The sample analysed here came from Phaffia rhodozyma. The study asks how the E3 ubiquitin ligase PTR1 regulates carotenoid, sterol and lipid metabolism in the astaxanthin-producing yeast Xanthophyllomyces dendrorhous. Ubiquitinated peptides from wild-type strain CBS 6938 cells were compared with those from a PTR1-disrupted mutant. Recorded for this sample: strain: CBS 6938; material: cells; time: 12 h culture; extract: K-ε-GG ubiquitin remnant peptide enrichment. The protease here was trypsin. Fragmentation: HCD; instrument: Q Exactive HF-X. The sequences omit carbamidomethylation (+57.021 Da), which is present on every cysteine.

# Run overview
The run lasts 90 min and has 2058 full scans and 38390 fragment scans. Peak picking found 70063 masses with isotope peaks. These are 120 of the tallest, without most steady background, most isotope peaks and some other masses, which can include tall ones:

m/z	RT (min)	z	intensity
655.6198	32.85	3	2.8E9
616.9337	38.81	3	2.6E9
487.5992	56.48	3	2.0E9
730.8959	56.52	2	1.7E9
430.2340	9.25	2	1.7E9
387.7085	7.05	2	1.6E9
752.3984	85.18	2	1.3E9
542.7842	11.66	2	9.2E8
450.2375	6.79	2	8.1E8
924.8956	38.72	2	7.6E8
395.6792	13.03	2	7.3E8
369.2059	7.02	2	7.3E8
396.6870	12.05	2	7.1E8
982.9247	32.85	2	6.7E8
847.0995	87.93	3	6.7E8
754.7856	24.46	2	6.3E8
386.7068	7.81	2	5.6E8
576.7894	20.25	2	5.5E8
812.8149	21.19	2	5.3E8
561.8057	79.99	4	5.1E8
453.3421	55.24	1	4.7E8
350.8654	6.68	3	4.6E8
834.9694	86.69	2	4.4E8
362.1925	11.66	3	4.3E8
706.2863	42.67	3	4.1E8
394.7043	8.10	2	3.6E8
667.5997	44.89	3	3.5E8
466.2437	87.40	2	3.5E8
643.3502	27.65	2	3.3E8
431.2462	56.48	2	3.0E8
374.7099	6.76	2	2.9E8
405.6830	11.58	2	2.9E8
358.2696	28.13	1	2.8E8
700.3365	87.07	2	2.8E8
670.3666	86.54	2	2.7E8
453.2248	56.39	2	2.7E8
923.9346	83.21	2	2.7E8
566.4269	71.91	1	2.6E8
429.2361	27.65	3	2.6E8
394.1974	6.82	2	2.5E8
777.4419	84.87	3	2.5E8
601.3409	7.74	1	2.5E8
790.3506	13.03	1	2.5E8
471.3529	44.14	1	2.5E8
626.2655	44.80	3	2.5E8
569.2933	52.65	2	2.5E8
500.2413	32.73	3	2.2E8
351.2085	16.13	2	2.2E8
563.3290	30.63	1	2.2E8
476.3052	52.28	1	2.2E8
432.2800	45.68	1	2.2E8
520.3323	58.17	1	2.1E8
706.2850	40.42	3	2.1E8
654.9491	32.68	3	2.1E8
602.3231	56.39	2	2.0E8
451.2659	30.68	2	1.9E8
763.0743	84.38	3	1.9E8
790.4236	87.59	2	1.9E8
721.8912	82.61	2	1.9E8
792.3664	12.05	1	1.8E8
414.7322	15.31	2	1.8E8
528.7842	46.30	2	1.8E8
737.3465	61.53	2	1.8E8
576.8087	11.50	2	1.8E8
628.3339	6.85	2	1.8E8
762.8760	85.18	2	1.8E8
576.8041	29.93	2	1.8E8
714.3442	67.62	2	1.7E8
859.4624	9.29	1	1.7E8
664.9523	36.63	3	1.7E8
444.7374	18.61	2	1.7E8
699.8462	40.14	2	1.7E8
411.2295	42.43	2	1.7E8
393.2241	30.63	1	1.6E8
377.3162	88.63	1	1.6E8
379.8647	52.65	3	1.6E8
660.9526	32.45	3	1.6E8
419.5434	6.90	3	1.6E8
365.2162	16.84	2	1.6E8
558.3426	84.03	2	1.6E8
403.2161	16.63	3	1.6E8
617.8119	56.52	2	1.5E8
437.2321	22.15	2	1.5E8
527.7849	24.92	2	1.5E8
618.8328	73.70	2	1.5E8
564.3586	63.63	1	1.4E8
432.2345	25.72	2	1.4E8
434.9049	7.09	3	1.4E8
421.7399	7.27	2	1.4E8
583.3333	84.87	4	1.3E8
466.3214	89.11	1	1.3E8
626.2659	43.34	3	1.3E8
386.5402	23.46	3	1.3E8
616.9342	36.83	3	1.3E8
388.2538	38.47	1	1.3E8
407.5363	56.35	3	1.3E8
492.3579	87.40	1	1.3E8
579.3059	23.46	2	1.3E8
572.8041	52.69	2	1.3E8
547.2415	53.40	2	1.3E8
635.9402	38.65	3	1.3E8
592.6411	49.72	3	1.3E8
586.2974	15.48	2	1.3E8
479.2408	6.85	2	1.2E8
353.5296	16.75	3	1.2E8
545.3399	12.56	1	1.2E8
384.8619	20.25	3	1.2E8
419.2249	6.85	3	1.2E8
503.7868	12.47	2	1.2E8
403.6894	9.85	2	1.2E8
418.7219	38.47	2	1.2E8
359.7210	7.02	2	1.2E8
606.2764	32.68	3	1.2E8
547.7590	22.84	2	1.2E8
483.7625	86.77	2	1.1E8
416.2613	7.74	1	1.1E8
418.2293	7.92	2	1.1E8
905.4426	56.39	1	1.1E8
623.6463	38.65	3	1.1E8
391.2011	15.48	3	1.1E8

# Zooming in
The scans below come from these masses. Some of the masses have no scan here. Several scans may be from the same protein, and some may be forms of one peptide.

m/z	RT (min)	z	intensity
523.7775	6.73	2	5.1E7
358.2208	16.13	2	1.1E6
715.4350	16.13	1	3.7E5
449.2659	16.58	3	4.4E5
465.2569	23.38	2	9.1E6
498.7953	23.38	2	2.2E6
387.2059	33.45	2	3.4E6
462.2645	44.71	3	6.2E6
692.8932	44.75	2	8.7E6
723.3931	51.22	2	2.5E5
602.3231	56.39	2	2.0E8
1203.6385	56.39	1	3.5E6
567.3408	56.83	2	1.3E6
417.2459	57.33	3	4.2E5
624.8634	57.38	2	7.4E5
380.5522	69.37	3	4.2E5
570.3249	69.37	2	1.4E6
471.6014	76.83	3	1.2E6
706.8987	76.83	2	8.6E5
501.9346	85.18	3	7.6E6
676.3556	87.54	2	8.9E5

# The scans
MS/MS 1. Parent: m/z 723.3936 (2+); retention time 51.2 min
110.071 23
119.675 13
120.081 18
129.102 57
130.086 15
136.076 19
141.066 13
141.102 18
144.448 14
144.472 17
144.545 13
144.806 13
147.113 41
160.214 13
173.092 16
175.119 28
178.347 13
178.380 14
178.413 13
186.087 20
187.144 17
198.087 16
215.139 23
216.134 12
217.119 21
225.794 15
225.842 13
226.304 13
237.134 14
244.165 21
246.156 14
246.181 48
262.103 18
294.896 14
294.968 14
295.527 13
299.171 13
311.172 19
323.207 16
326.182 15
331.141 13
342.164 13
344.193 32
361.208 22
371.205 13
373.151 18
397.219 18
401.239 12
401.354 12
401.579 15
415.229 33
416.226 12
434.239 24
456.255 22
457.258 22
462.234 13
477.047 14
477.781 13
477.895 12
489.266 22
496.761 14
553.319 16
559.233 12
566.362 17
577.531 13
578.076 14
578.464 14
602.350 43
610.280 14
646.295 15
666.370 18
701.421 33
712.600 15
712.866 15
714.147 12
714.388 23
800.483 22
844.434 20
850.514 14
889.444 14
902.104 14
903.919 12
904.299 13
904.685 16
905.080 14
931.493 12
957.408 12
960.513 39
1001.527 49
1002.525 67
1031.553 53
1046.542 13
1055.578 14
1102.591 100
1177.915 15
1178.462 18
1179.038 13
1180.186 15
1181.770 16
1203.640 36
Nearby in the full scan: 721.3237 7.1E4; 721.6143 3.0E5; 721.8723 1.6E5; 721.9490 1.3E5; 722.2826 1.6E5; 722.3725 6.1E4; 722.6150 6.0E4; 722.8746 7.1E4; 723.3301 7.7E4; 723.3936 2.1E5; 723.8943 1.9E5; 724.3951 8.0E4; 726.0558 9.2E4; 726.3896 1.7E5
Best hit: K[GG]TAACVVLQDVK - secure, 99%
Annotated peaks:
m/z 1102.591: y10
m/z 129.102: y1-H2O
m/z 1031.553: y9
m/z 246.181: y2
m/z 602.350: y5
m/z 147.113: y1
m/z 960.513: y8
m/z 1203.640: y11
m/z 701.421: y6
m/z 415.229: b3
m/z 344.193: b2
m/z 714.388: p-H2O 2+
m/z 361.208: y3
m/z 489.266: y4
m/z 800.483: y7
m/z 844.434: b7
m/z 397.219: b3-H2O
m/z 130.086: y1-NH3
m/z 646.295: b5
m/z 326.182: b2-H2O
m/z 331.141: internal ACV

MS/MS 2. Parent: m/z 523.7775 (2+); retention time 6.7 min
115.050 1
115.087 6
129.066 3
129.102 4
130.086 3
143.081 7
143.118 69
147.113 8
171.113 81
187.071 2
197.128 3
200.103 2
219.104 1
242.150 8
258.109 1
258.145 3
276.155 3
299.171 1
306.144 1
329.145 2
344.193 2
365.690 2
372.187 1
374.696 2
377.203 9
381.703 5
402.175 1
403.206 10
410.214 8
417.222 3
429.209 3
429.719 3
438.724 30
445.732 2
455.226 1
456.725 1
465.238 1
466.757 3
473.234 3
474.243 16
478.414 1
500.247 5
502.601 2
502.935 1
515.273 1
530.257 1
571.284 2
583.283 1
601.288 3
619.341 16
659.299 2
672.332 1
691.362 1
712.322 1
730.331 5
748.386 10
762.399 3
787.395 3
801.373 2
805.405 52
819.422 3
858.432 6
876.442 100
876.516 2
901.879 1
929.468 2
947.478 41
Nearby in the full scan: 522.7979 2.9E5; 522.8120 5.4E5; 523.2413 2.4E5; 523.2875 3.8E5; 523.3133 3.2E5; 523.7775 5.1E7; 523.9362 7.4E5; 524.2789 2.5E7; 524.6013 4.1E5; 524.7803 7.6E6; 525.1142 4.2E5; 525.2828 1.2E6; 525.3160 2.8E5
Best hit: VAAGEK[GG]TEK - secure, 99%
Annotated peaks:
m/z 876.442: y7
m/z 171.113: b2
m/z 143.118: a2
m/z 805.405: y6
m/z 947.478: y8
m/z 438.724: y7 2+
m/z 619.341: y4
m/z 474.243: y8 2+
m/z 403.206: y6 2+
m/z 748.386: y5
m/z 377.203: y3
m/z 147.113: y1
m/z 242.150: b3
m/z 143.081: internal AA
m/z 858.432: y7-H2O
m/z 115.087: internal AA-CO
m/z 500.247: internal AGEK[GG]
m/z 129.102: y1-H2O
m/z 429.719: y7-H2O 2+
m/z 429.209: internal GEK[GG]
m/z 130.086: y1-NH3
m/z 787.395: y6-H2O
m/z 276.155: y2
m/z 129.066: internal AG
m/z 258.145: y2-H2O
m/z 473.234: internal EK[GG]T
m/z 374.696: y5 2+
m/z 200.103: internal AAG
m/z 929.468: y8-H2O
m/z 187.071: internal GE
m/z 329.145: internal AAGE
m/z 365.690: y5-H2O 2+
m/z 344.193: internal K[GG]T
m/z 258.109: internal AGE
m/z 465.238: y8-H2O 2+
m/z 530.257: internal GEK[GG]T
m/z 455.226: internal EK[GG]T-H2O
m/z 372.187: internal EK[GG]
m/z 299.171: b4

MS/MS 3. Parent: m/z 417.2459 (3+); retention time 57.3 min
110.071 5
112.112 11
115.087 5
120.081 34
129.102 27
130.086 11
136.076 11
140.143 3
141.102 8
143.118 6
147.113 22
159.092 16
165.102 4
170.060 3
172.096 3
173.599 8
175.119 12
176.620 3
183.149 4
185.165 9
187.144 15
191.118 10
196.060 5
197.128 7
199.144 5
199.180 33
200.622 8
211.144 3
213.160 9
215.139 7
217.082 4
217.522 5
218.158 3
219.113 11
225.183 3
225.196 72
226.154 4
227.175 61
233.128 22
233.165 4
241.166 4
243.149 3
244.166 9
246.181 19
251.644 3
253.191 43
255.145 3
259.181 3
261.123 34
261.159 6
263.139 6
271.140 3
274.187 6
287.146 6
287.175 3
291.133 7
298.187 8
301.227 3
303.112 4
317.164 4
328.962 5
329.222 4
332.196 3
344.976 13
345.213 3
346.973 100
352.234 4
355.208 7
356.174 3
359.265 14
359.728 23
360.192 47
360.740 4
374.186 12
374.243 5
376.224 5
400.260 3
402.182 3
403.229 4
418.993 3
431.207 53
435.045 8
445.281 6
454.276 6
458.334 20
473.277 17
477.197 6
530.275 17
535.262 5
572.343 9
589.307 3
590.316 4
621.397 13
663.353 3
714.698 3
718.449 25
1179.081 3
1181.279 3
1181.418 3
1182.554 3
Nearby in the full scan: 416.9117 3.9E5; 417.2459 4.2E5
Best hit: K[GG]MGVPYVIVK as its M+2 isotope - secure, 99%
Annotated peaks:
m/z 431.207: b3
m/z 360.192: internal VPY
m/z 129.102: y1-H2O
m/z 718.449: y6
m/z 359.728: y6 2+
m/z 147.113: y1
m/z 458.334: y4
m/z 246.181: y2
m/z 473.277: internal PYVI
m/z 530.275: b4
m/z 359.265: y3
m/z 621.397: y5
m/z 374.186: b2
m/z 130.086: y1-NH3
m/z 136.076: imm Y
m/z 572.343: internal PYVIV
m/z 376.224: internal YVI
m/z 356.174: b2-H2O

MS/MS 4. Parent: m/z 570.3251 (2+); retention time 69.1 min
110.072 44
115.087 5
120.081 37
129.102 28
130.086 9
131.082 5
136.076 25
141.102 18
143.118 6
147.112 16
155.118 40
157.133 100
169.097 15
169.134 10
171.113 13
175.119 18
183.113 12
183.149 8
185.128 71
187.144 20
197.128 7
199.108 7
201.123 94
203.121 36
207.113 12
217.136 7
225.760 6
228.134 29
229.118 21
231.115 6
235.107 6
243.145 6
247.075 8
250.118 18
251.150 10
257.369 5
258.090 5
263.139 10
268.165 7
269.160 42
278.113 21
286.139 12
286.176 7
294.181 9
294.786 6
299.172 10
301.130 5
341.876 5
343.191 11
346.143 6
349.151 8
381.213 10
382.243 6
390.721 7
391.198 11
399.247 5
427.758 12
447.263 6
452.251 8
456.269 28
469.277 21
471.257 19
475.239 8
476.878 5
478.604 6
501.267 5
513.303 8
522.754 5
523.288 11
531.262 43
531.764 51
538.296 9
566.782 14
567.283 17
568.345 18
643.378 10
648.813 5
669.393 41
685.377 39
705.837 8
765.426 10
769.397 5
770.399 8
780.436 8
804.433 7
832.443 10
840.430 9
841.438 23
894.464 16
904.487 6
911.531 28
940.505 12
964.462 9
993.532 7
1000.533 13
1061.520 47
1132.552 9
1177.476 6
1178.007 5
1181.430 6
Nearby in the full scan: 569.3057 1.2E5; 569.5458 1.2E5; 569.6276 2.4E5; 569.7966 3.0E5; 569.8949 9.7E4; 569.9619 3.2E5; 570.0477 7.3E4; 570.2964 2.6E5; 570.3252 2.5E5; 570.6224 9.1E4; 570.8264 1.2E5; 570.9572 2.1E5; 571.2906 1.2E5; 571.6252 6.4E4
Best hit: DIK[GG]TVSLHL - secure, 99%
Annotated peaks:
m/z 201.123: a2
m/z 110.072: imm H
m/z 269.160: y2
m/z 669.393: y6
m/z 911.531: y7
m/z 456.269: y7 2+
m/z 469.277: y4
m/z 229.118: b2
m/z 471.257: b3
m/z 568.345: y5
m/z 251.150: y2-H2O
m/z 447.263: y7-H2O 2+
m/z 382.243: y3

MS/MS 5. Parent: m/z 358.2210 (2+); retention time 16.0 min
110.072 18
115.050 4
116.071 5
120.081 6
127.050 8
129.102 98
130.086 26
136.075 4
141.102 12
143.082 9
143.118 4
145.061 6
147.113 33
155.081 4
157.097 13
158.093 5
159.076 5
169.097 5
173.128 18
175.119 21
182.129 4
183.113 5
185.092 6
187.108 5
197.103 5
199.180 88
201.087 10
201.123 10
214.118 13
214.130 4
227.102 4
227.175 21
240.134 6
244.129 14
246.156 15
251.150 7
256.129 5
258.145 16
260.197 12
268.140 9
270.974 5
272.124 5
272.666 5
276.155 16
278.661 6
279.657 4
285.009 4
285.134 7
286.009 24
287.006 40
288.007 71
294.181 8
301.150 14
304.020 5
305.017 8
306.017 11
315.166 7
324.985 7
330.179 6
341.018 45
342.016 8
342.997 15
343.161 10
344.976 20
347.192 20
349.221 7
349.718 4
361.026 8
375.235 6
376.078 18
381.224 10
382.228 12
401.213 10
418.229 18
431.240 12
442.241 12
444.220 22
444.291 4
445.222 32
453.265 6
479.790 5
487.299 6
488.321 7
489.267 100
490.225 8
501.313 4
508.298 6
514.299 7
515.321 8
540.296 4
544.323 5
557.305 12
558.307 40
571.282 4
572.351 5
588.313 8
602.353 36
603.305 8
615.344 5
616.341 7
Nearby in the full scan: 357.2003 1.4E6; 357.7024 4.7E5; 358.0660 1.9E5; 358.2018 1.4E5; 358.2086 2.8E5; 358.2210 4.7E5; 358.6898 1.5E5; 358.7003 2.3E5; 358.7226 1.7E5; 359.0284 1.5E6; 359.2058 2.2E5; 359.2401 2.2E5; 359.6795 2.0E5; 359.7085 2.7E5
Best hit: LLAAAEK - secure, 99%
Annotated peaks:
m/z 489.267: y5
m/z 129.102: y1-H2O
m/z 199.180: a2
m/z 602.353: y6
m/z 147.113: y1
m/z 130.086: y1-NH3
m/z 227.175: b2
m/z 347.192: y3
m/z 418.229: y4
m/z 276.155: y2
m/z 258.145: y2-H2O
m/z 214.118: internal AAA
m/z 343.161: internal AAAE
m/z 272.124: internal AAE

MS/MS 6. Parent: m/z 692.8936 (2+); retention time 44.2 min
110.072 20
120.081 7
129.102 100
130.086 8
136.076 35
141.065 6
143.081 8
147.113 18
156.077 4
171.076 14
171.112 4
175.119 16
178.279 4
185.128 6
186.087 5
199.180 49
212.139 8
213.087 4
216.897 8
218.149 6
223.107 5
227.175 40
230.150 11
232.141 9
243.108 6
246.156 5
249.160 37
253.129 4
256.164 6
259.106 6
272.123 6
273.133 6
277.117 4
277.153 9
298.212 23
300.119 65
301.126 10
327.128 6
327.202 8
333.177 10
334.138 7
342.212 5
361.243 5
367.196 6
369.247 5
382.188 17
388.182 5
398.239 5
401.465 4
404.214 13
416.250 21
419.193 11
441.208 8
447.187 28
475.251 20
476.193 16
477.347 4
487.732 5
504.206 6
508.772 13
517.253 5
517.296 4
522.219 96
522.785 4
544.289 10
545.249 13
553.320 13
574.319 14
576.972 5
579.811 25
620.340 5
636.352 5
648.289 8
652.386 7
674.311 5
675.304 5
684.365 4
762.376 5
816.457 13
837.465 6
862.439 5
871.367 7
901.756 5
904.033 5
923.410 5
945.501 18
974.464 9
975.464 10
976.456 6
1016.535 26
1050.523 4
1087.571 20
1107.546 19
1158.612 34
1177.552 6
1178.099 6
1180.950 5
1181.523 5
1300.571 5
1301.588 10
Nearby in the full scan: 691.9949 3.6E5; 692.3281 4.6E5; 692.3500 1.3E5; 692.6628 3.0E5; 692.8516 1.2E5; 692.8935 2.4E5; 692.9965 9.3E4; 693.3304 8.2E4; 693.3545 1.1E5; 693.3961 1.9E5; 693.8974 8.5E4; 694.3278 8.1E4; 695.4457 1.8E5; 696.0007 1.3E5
Against scan 5, the neutral mass is about 669.35 Da heavier. The peaks in common include scan 5's b2 and y1. Moved by the same mass: scan 5's y2 to 945.501 (y8 here), y3 to 1016.535 (y9 here), y4 to 1087.571 (y10 here), y5 to 1158.612 (y11 here).
Best hit: LLAAAEK[GG]VAAGEK - secure, 99%
Annotated peaks:
m/z 129.102: y1-H2O
m/z 199.180: a2
m/z 227.175: b2
m/z 1158.612: y11
m/z 1016.535: y9
m/z 579.811: y11 2+
m/z 298.212: b3
m/z 475.251: y5
m/z 1087.571: y10
m/z 147.113: y1
m/z 945.501: y8
m/z 574.319: y6
m/z 508.772: y9 2+
m/z 816.457: y7
m/z 404.214: y4
m/z 333.177: y3
m/z 544.289: y10 2+
m/z 130.086: y1-NH3
m/z 327.202: internal LAAA
m/z 272.123: internal AAE
m/z 256.164: internal LAA
m/z 636.352: y12 2+
m/z 369.247: b4
Probable second peptide in the scan: LYGSTNQMQTIK [z=2] - b2 277.153, y3 361.243, y5 620.340, y7 862.439, y9 1050.523, y10 1107.546

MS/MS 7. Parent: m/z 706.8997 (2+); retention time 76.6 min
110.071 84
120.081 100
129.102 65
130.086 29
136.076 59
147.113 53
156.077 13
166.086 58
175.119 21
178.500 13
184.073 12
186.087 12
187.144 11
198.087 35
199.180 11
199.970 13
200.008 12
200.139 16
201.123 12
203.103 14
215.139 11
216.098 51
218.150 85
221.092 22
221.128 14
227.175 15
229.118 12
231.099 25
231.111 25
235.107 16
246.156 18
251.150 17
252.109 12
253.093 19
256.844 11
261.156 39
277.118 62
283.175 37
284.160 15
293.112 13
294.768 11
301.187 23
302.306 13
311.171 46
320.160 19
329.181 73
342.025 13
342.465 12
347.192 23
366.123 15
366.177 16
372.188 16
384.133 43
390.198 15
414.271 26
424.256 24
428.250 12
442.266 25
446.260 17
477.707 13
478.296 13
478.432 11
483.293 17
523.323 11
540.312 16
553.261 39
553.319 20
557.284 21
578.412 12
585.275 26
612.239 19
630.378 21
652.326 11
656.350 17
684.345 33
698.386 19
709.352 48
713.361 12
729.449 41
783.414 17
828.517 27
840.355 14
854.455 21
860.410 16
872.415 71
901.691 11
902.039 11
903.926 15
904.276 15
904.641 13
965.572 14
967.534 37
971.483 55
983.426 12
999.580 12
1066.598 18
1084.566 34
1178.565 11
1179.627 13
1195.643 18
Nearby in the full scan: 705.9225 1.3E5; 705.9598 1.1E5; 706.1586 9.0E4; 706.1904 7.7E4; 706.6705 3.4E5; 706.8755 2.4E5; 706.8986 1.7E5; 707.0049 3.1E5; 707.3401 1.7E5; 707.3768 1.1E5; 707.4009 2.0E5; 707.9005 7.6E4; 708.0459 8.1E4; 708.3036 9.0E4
Best hit: YGLNHVVALVEAK - secure, 99%
Annotated peaks:
m/z 218.150: y2
m/z 110.071: imm H
m/z 329.181: y3-H2O
m/z 129.102: y1-H2O
m/z 136.076: imm Y
m/z 147.113: y1
m/z 729.449: y7
m/z 967.534: b9
m/z 684.345: b6
m/z 130.086: y1-NH3
m/z 828.517: y8
m/z 585.275: b5
m/z 347.192: y3
m/z 221.092: b2
m/z 854.455: b8
m/z 630.378: y6
m/z 557.284: a5
m/z 698.386: p-NH3 2+
m/z 1195.643: b11
m/z 1066.598: b10
m/z 656.350: a6
m/z 783.414: b7
m/z 446.260: y4
m/z 483.293: y9 2+
m/z 540.312: y10 2+
m/z 200.139: y2-H2O
m/z 965.572: y9
m/z 428.250: y4-H2O
m/z 201.123: y2-NH3
Probable second peptide in the scan: GGTLLVYGVYENK [z=2] - b3 216.098, y2 261.156, y3 390.198, b5 442.266, y4 553.261, y5 652.326, y6 709.352, y7 872.415, y8 971.483, y9 1084.566

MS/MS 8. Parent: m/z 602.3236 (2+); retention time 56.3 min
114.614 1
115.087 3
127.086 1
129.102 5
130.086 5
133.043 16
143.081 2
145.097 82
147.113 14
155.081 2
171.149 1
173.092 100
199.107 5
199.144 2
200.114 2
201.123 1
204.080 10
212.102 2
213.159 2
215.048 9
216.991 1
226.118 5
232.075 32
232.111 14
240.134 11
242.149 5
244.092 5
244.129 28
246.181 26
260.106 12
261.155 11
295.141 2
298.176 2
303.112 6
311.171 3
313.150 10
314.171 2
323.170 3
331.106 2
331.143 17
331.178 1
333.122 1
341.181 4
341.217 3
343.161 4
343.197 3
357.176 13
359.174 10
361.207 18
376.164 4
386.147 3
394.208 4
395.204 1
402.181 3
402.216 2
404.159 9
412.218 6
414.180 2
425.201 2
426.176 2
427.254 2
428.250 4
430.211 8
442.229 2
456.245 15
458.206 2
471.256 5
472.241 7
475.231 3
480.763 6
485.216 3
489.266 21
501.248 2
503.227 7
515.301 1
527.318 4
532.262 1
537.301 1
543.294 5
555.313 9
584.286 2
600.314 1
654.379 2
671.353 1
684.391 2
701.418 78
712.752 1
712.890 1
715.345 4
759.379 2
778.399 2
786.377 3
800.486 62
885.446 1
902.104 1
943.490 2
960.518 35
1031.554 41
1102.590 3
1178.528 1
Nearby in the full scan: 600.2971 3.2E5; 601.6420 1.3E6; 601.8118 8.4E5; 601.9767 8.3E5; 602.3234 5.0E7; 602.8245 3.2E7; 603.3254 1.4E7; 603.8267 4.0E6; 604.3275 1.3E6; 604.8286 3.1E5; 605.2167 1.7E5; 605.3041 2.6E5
Compared with scan 1, this peptide measures about 242.14 Da lighter. The peaks in common include scan 1's y2, y3, y4, y6, y7, y8, y9 and y10. Moved by the same mass: scan 1's b3 to 173.092 (b2 here), b5 to 404.159 (b4 here).
Best hit: TAACVVLQDVK - secure, 99%
Annotated peaks:
m/z 173.092: b2
m/z 145.097: a2
m/z 701.418: y6
m/z 800.486: y7
m/z 1031.554: y9
m/z 960.518: y8
m/z 232.075: internal AC
m/z 244.129: b3
m/z 246.181: y2
m/z 489.266: y4
m/z 361.207: y3
m/z 331.143: internal ACV
m/z 133.043: imm C(cam)
m/z 456.245: internal VLQD
m/z 232.111: internal CV-CO
m/z 147.113: y1
m/z 357.176: internal LQD
m/z 260.106: internal CV
m/z 359.174: internal CVV
m/z 204.080: internal AC-CO
m/z 404.159: b4
m/z 430.211: internal ACVV
m/z 503.227: b5
m/z 472.241: y4-NH3
m/z 303.112: internal AAC
m/z 480.763: y8 2+
m/z 129.102: y1-H2O
m/z 244.092: internal QD
m/z 226.118: b3-H2O
m/z 242.149: internal LQ
m/z 471.256: y4-H2O
m/z 130.086: y1-NH3
m/z 376.164: a4
m/z 343.161: internal QDV
m/z 343.197: y3-H2O
m/z 115.087: internal AA-CO
m/z 485.216: b5-H2O
m/z 341.217: internal VLQ
m/z 1102.590: y10
m/z 475.231: a5
m/z 402.181: internal AACV
m/z 386.147: b4-H2O
m/z 943.490: y8-NH3
m/z 584.286: b6-H2O
m/z 199.144: internal VV
m/z 143.081: internal AA
m/z 213.159: internal VL
m/z 684.391: y6-NH3
m/z 155.081: b2-H2O
m/z 171.149: internal VV-CO

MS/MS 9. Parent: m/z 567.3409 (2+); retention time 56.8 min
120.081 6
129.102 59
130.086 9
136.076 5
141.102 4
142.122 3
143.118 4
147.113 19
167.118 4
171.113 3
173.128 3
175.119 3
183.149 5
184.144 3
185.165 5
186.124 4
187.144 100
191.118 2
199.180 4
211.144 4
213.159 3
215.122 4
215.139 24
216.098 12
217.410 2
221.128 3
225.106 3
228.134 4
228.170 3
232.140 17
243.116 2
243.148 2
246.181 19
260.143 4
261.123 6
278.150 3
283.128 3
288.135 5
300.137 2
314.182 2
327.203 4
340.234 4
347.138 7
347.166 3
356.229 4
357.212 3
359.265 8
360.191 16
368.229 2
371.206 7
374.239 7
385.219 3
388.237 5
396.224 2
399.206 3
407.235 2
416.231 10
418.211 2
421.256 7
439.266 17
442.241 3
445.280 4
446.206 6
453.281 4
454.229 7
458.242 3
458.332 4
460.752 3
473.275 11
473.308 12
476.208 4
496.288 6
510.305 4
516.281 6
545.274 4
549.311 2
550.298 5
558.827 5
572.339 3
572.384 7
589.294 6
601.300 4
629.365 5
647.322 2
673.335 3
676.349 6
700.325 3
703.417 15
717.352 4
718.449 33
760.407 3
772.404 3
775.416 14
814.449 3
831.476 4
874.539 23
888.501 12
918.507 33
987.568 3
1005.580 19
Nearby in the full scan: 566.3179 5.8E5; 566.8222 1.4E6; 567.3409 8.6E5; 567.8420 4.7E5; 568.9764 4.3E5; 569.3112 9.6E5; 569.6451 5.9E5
Best hit: KMGVPYVIVK - secure, 99%
Annotated peaks:
m/z 129.102: y1-H2O
m/z 718.449: y6
m/z 874.539: y8
m/z 147.113: y1
m/z 246.181: y2
m/z 1005.580: y9
m/z 360.191: internal VPY
m/z 775.416: b7
m/z 888.501: b8
m/z 473.275: internal PYVI
m/z 416.231: b4
m/z 130.086: y1-NH3
m/z 359.265: y3
m/z 676.349: b6
m/z 288.135: internal MGV
m/z 558.827: p-NH3 2+
m/z 136.076: imm Y
m/z 388.237: a4
m/z 260.143: b2
m/z 458.332: y4
m/z 228.170: y2-H2O
m/z 399.206: b4-NH3
m/z 987.568: b9
m/z 300.137: b3-NH3
m/z 243.116: b2-NH3
Probable second peptide in the scan: TISQMVVQVK [z=2] - b2 215.139, y3 374.239, y4 473.308, y6 703.417, y7 831.476, y8 918.507

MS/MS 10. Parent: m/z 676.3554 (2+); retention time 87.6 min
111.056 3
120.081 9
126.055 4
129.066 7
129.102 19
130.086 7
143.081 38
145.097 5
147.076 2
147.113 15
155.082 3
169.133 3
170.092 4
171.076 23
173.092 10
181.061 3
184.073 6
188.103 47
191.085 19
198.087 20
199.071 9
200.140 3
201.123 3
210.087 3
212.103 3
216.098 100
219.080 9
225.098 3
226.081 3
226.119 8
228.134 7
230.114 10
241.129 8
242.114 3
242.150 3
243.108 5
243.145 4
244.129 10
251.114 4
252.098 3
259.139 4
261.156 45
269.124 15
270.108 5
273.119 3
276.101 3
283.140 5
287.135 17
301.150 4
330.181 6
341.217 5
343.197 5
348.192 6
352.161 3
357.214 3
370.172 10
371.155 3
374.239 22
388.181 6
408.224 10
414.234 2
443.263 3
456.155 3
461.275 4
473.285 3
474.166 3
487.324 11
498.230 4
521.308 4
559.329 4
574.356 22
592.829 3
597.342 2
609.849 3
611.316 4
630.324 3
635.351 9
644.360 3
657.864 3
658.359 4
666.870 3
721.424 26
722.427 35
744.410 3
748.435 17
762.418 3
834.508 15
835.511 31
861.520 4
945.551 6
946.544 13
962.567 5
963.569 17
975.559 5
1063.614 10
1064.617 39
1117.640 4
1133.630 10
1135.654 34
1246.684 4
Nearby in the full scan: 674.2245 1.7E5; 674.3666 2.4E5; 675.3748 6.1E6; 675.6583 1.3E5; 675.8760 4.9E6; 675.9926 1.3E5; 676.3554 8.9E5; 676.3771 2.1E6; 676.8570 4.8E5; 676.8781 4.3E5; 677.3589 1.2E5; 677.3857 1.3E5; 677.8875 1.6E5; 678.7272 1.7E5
Best hit: SMGTNILNIFNK - secure, 99%
Annotated peaks:
m/z 261.156: y2
m/z 191.085: a2
m/z 129.102: y1-H2O
m/z 748.435: y6
m/z 147.113: y1
m/z 408.224: y3
m/z 1133.630: y10
m/z 244.129: y2-NH3
m/z 635.351: y5
m/z 219.080: b2
m/z 120.081: imm F
m/z 130.086: y1-NH3
m/z 975.559: y8
m/z 861.520: y7
m/z 243.145: y2-H2O
m/z 521.308: y4
m/z 276.101: b3
m/z 474.166: b5-NH3
Probable second peptide in the scan: NTATQLFSLLNK [z=2] - b2 216.098, b3 287.135, y3 374.239, b4 388.181, y4 487.324, y5 574.356, y6 721.424, y7 834.508, y8 962.567, y9 1063.614

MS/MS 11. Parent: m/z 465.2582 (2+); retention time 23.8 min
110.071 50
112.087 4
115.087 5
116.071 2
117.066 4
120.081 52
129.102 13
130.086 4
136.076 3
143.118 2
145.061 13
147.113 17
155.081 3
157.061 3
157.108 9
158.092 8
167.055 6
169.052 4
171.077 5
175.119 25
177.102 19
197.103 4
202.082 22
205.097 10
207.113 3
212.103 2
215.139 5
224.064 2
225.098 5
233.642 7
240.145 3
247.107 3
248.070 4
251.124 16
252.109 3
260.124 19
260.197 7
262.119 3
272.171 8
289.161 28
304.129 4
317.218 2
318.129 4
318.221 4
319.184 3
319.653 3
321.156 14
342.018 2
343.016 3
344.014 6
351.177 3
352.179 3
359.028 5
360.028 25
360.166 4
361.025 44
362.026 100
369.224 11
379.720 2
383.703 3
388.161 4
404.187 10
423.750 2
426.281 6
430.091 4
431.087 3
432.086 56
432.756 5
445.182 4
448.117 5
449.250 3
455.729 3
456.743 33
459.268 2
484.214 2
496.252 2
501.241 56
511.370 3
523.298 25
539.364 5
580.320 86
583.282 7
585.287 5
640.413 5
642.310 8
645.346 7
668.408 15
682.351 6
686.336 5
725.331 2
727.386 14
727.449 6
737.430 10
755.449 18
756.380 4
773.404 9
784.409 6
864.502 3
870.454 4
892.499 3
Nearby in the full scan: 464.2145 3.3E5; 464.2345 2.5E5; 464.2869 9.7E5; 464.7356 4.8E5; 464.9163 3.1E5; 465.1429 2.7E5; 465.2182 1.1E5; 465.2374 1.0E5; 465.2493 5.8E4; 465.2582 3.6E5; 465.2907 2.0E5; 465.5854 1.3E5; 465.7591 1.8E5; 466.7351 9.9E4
Best hit: RQWGGGLR - probable, 90%
Annotated peaks:
m/z 456.743: p-NH3 2+
m/z 175.119: y1
m/z 773.404: y7
m/z 157.108: y1-H2O
m/z 158.092: y1-NH3
m/z 642.310: b6
m/z 645.346: y6
m/z 585.287: b5
m/z 112.087: imm R-NH3
m/z 756.380: y7-NH3
m/z 459.268: y5
Probable second peptide in the scan: SGGFGGPPPR [z=2] - b2 145.061, b3 202.082, y2 272.171, y3 369.224, y5 523.298, y6 580.320, y7 727.386, y8 784.409

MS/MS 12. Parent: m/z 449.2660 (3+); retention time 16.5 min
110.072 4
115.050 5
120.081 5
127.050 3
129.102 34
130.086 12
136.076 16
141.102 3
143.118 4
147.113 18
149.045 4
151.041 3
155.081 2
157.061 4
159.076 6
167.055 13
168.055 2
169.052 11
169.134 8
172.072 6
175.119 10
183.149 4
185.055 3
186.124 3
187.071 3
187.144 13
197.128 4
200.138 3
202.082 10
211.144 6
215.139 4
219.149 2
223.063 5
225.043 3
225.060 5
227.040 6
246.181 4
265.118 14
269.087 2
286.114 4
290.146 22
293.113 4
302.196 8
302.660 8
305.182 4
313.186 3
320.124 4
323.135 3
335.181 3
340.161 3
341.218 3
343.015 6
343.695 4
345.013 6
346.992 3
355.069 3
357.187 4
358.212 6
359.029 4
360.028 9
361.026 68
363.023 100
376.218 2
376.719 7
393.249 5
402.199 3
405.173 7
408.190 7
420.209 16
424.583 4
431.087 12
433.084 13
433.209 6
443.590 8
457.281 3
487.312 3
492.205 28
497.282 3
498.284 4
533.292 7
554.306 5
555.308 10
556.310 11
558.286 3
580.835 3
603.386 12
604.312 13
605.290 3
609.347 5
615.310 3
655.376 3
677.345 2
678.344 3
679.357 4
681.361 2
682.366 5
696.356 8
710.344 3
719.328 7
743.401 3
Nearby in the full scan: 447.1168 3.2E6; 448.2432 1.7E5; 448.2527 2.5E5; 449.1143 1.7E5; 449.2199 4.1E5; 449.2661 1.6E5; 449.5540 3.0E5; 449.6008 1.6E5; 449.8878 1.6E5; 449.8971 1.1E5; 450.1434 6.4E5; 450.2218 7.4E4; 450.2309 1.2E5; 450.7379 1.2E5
Best hit: KDEK[GG]KPLFVK - favoured, 65%; or KDEKK[GG]PLFVK - outside chance, 15%; or K[GG]DEKKPLFVK - outside chance, 10%
Annotated peaks for the leading candidate:
m/z 129.102: y1-H2O
m/z 147.113: y1
m/z 130.086: y1-NH3
m/z 603.386: y5
m/z 302.196: y5 2+
m/z 443.590: p-NH3 3+
m/z 393.249: y3
m/z 609.347: y9 2+
m/z 120.081: imm F
m/z 197.128: y3 2+
m/z 246.181: y2
m/z 615.310: b4
m/z 743.401: b5
m/z 487.312: y7 2+

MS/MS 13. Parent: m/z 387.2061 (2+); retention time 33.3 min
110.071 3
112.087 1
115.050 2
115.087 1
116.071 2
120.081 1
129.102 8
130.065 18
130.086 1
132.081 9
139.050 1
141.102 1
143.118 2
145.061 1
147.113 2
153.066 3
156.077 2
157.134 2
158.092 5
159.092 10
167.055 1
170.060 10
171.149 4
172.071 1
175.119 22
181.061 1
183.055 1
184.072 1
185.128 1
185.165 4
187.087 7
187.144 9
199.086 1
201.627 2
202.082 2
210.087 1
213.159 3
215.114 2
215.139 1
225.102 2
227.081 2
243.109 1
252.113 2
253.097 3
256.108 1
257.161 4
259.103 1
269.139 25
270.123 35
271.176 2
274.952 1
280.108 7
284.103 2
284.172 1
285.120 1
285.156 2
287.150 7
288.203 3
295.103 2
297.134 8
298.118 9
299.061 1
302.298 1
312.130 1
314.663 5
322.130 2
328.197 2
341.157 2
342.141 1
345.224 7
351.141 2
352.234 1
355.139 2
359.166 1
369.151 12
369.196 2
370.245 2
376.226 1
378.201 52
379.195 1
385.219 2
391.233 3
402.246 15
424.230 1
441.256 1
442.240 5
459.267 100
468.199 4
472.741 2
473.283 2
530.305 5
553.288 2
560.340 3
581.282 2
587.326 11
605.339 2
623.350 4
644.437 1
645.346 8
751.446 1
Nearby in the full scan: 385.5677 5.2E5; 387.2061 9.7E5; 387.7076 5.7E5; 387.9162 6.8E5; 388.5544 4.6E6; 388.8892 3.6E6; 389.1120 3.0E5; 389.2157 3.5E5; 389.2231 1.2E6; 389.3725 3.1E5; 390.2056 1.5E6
Compared with scan 11, this peptide measures about 156.10 Da lighter. Shared peaks include scan 11's y1, y5 and y6.
Best hit: QWGGGLR - secure, 99%
Annotated peaks:
m/z 459.267: y5
m/z 378.201: p-H2O 2+
m/z 175.119: y1
m/z 402.246: y4
m/z 159.092: imm W
m/z 298.118: b2-NH3
m/z 645.346: y6
m/z 297.134: b2-H2O
m/z 287.150: a2
m/z 345.224: y3
m/z 314.663: y6-NH3 2+
m/z 158.092: y1-NH3
m/z 442.240: y5-NH3
m/z 468.199: b5-H2O
m/z 288.203: y2
m/z 328.197: y3-NH3
m/z 271.176: y2-NH3
m/z 201.627: y4 2+
m/z 285.156: internal GGGL
m/z 385.219: y4-NH3
m/z 581.282: b6-H2O
m/z 115.050: internal GG
m/z 355.139: b3-NH3
m/z 112.087: imm R-NH3
m/z 172.071: internal GGG

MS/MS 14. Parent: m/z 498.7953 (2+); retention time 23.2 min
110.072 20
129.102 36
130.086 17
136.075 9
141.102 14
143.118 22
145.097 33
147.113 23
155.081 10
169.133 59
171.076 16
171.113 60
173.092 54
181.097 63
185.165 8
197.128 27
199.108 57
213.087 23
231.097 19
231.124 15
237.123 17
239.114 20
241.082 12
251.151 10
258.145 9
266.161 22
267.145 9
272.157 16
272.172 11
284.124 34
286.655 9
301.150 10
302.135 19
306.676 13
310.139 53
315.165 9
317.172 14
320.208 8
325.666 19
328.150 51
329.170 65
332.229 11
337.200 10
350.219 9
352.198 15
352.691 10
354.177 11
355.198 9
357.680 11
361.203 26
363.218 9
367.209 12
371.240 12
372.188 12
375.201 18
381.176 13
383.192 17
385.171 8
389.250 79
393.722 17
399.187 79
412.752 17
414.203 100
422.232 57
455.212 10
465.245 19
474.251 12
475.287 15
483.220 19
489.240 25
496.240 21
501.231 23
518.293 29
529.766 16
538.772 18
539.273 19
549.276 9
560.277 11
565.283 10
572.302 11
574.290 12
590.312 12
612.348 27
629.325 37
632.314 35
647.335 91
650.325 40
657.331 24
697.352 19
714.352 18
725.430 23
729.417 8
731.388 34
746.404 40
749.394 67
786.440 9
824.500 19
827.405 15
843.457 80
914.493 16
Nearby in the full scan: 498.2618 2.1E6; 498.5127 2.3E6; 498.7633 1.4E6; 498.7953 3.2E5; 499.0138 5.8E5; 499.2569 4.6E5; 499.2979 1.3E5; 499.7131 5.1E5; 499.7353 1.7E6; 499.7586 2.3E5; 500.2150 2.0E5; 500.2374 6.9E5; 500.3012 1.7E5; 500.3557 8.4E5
Best hit: TAVLHISQK - probable, 90%
Annotated peaks:
m/z 173.092: b2
m/z 129.102: y1-H2O
m/z 145.097: a2
m/z 612.348: y5
m/z 725.430: y6
m/z 147.113: y1
m/z 110.072: imm H
m/z 824.500: y7
m/z 412.752: y7 2+
m/z 130.086: y1-NH3
m/z 272.157: b3
m/z 475.287: y4
m/z 306.676: y5 2+
m/z 155.081: b2-H2O
m/z 363.218: y6 2+
m/z 258.145: y2-NH3

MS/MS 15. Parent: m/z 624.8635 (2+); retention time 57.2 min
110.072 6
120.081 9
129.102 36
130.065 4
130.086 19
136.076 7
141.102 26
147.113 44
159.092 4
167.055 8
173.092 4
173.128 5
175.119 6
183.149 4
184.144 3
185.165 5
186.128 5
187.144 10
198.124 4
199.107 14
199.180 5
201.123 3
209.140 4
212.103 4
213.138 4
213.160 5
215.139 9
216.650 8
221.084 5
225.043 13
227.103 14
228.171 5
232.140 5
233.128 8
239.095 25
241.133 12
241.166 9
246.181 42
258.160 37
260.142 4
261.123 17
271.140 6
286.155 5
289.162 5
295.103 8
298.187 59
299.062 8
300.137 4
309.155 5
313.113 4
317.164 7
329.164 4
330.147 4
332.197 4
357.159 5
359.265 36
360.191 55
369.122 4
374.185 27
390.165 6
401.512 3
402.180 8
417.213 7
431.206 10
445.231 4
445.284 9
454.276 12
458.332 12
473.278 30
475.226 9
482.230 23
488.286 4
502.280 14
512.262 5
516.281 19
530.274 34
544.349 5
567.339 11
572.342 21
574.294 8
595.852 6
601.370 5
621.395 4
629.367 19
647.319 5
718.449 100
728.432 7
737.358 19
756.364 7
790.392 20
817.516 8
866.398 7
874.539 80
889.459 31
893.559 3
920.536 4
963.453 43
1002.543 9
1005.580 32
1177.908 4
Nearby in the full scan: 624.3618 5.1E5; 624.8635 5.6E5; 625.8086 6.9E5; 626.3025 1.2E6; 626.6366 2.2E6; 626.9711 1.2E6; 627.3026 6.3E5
Best hit: K[GG]MGVPYVIVK as its M+1 isotope - secure, 99%
Annotated peaks:
m/z 718.449: y6
m/z 874.539: y8
m/z 360.191: internal VPY
m/z 147.113: y1
m/z 246.181: y2
m/z 359.265: y3
m/z 129.102: y1-H2O
m/z 530.274: b4
m/z 1005.580: y9
m/z 889.459: b7
m/z 473.278: internal PYVI
m/z 374.185: b2
m/z 572.342: internal PYVIV
m/z 790.392: b6
m/z 130.086: y1-NH3
m/z 502.280: a4
m/z 458.332: y4
m/z 431.206: b3
m/z 1002.543: b8
m/z 817.516: y7
m/z 136.076: imm Y
m/z 417.213: internal GVPY
m/z 357.159: b2-NH3
m/z 512.262: b4-H2O
m/z 228.171: y2-H2O
m/z 621.395: y5
m/z 445.231: b7 2+

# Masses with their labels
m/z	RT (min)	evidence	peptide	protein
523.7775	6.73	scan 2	VAAGEK[GG]TEK	60S ribosomal protein L8 (A0A0F7SPL4)
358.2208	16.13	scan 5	LLAAAEK	60S ribosomal protein L8 (A0A0F7SPL4)
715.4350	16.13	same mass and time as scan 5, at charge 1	LLAAAEK	60S ribosomal protein L8 (A0A0F7SPL4)
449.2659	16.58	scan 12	KDEK[GG]KPLFVK (site uncertain)	60S ribosomal protein L8 (A0A0F7SPL4)
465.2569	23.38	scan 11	RQWGGGLR	60S ribosomal protein L8 (A0A0F7SPL4)
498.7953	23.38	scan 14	TAVLHISQK	Alpha/beta hydrolase (A0A0F7SU63)
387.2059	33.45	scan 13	QWGGGLR	60S ribosomal protein L8 (A0A0F7SPL4)
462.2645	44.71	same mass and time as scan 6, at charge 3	LLAAAEK[GG]VAAGEK	60S ribosomal protein L8 (A0A0F7SPL4)
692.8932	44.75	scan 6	LLAAAEK[GG]VAAGEK	60S ribosomal protein L8 (A0A0F7SPL4)
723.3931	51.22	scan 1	K[GG]TAACVVLQDVK	60S ribosomal protein L8 (A0A0F7SPL4)
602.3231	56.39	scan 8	TAACVVLQDVK	60S ribosomal protein L8 (A0A0F7SPL4)
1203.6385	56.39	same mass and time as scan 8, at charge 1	TAACVVLQDVK	60S ribosomal protein L8 (A0A0F7SPL4)
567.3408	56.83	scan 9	KMGVPYVIVK	60S ribosomal protein L8 (A0A0F7SPL4)
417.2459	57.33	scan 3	K[GG]MGVPYVIVK as its M+2 isotope	60S ribosomal protein L8 (A0A0F7SPL4)
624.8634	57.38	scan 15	K[GG]MGVPYVIVK as its M+1 isotope	60S ribosomal protein L8 (A0A0F7SPL4)
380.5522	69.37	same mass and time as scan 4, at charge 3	DIK[GG]TVSLHL	60S ribosomal protein L8 (A0A0F7SPL4)
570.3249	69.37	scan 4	DIK[GG]TVSLHL	60S ribosomal protein L8 (A0A0F7SPL4)
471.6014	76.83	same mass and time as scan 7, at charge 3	YGLNHVVALVEAK	60S ribosomal protein L8 (A0A0F7SPL4)
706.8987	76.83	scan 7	YGLNHVVALVEAK	60S ribosomal protein L8 (A0A0F7SPL4)
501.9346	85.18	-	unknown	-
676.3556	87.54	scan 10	SMGTNILNIFNK	Alpha/beta hydrolase (A0A0F7SU63)

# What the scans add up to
- Scans 1, 2, 3, 4, 5, 6, 7, 8, 9, 11, 12, 13 and 15: 11 peptides of 60S ribosomal protein L8 (A0A0F7SPL4, Phaffia rhodozyma). These scans cover residues 111-149, 175-184, 196-207, 234-241 and 259-267 of its 267 residues.
- Scans 10 and 14: 2 peptides of Alpha/beta hydrolase (A0A0F7SU63, Phaffia rhodozyma). These scans cover residues 193-201 and 264-275 of its 417 residues.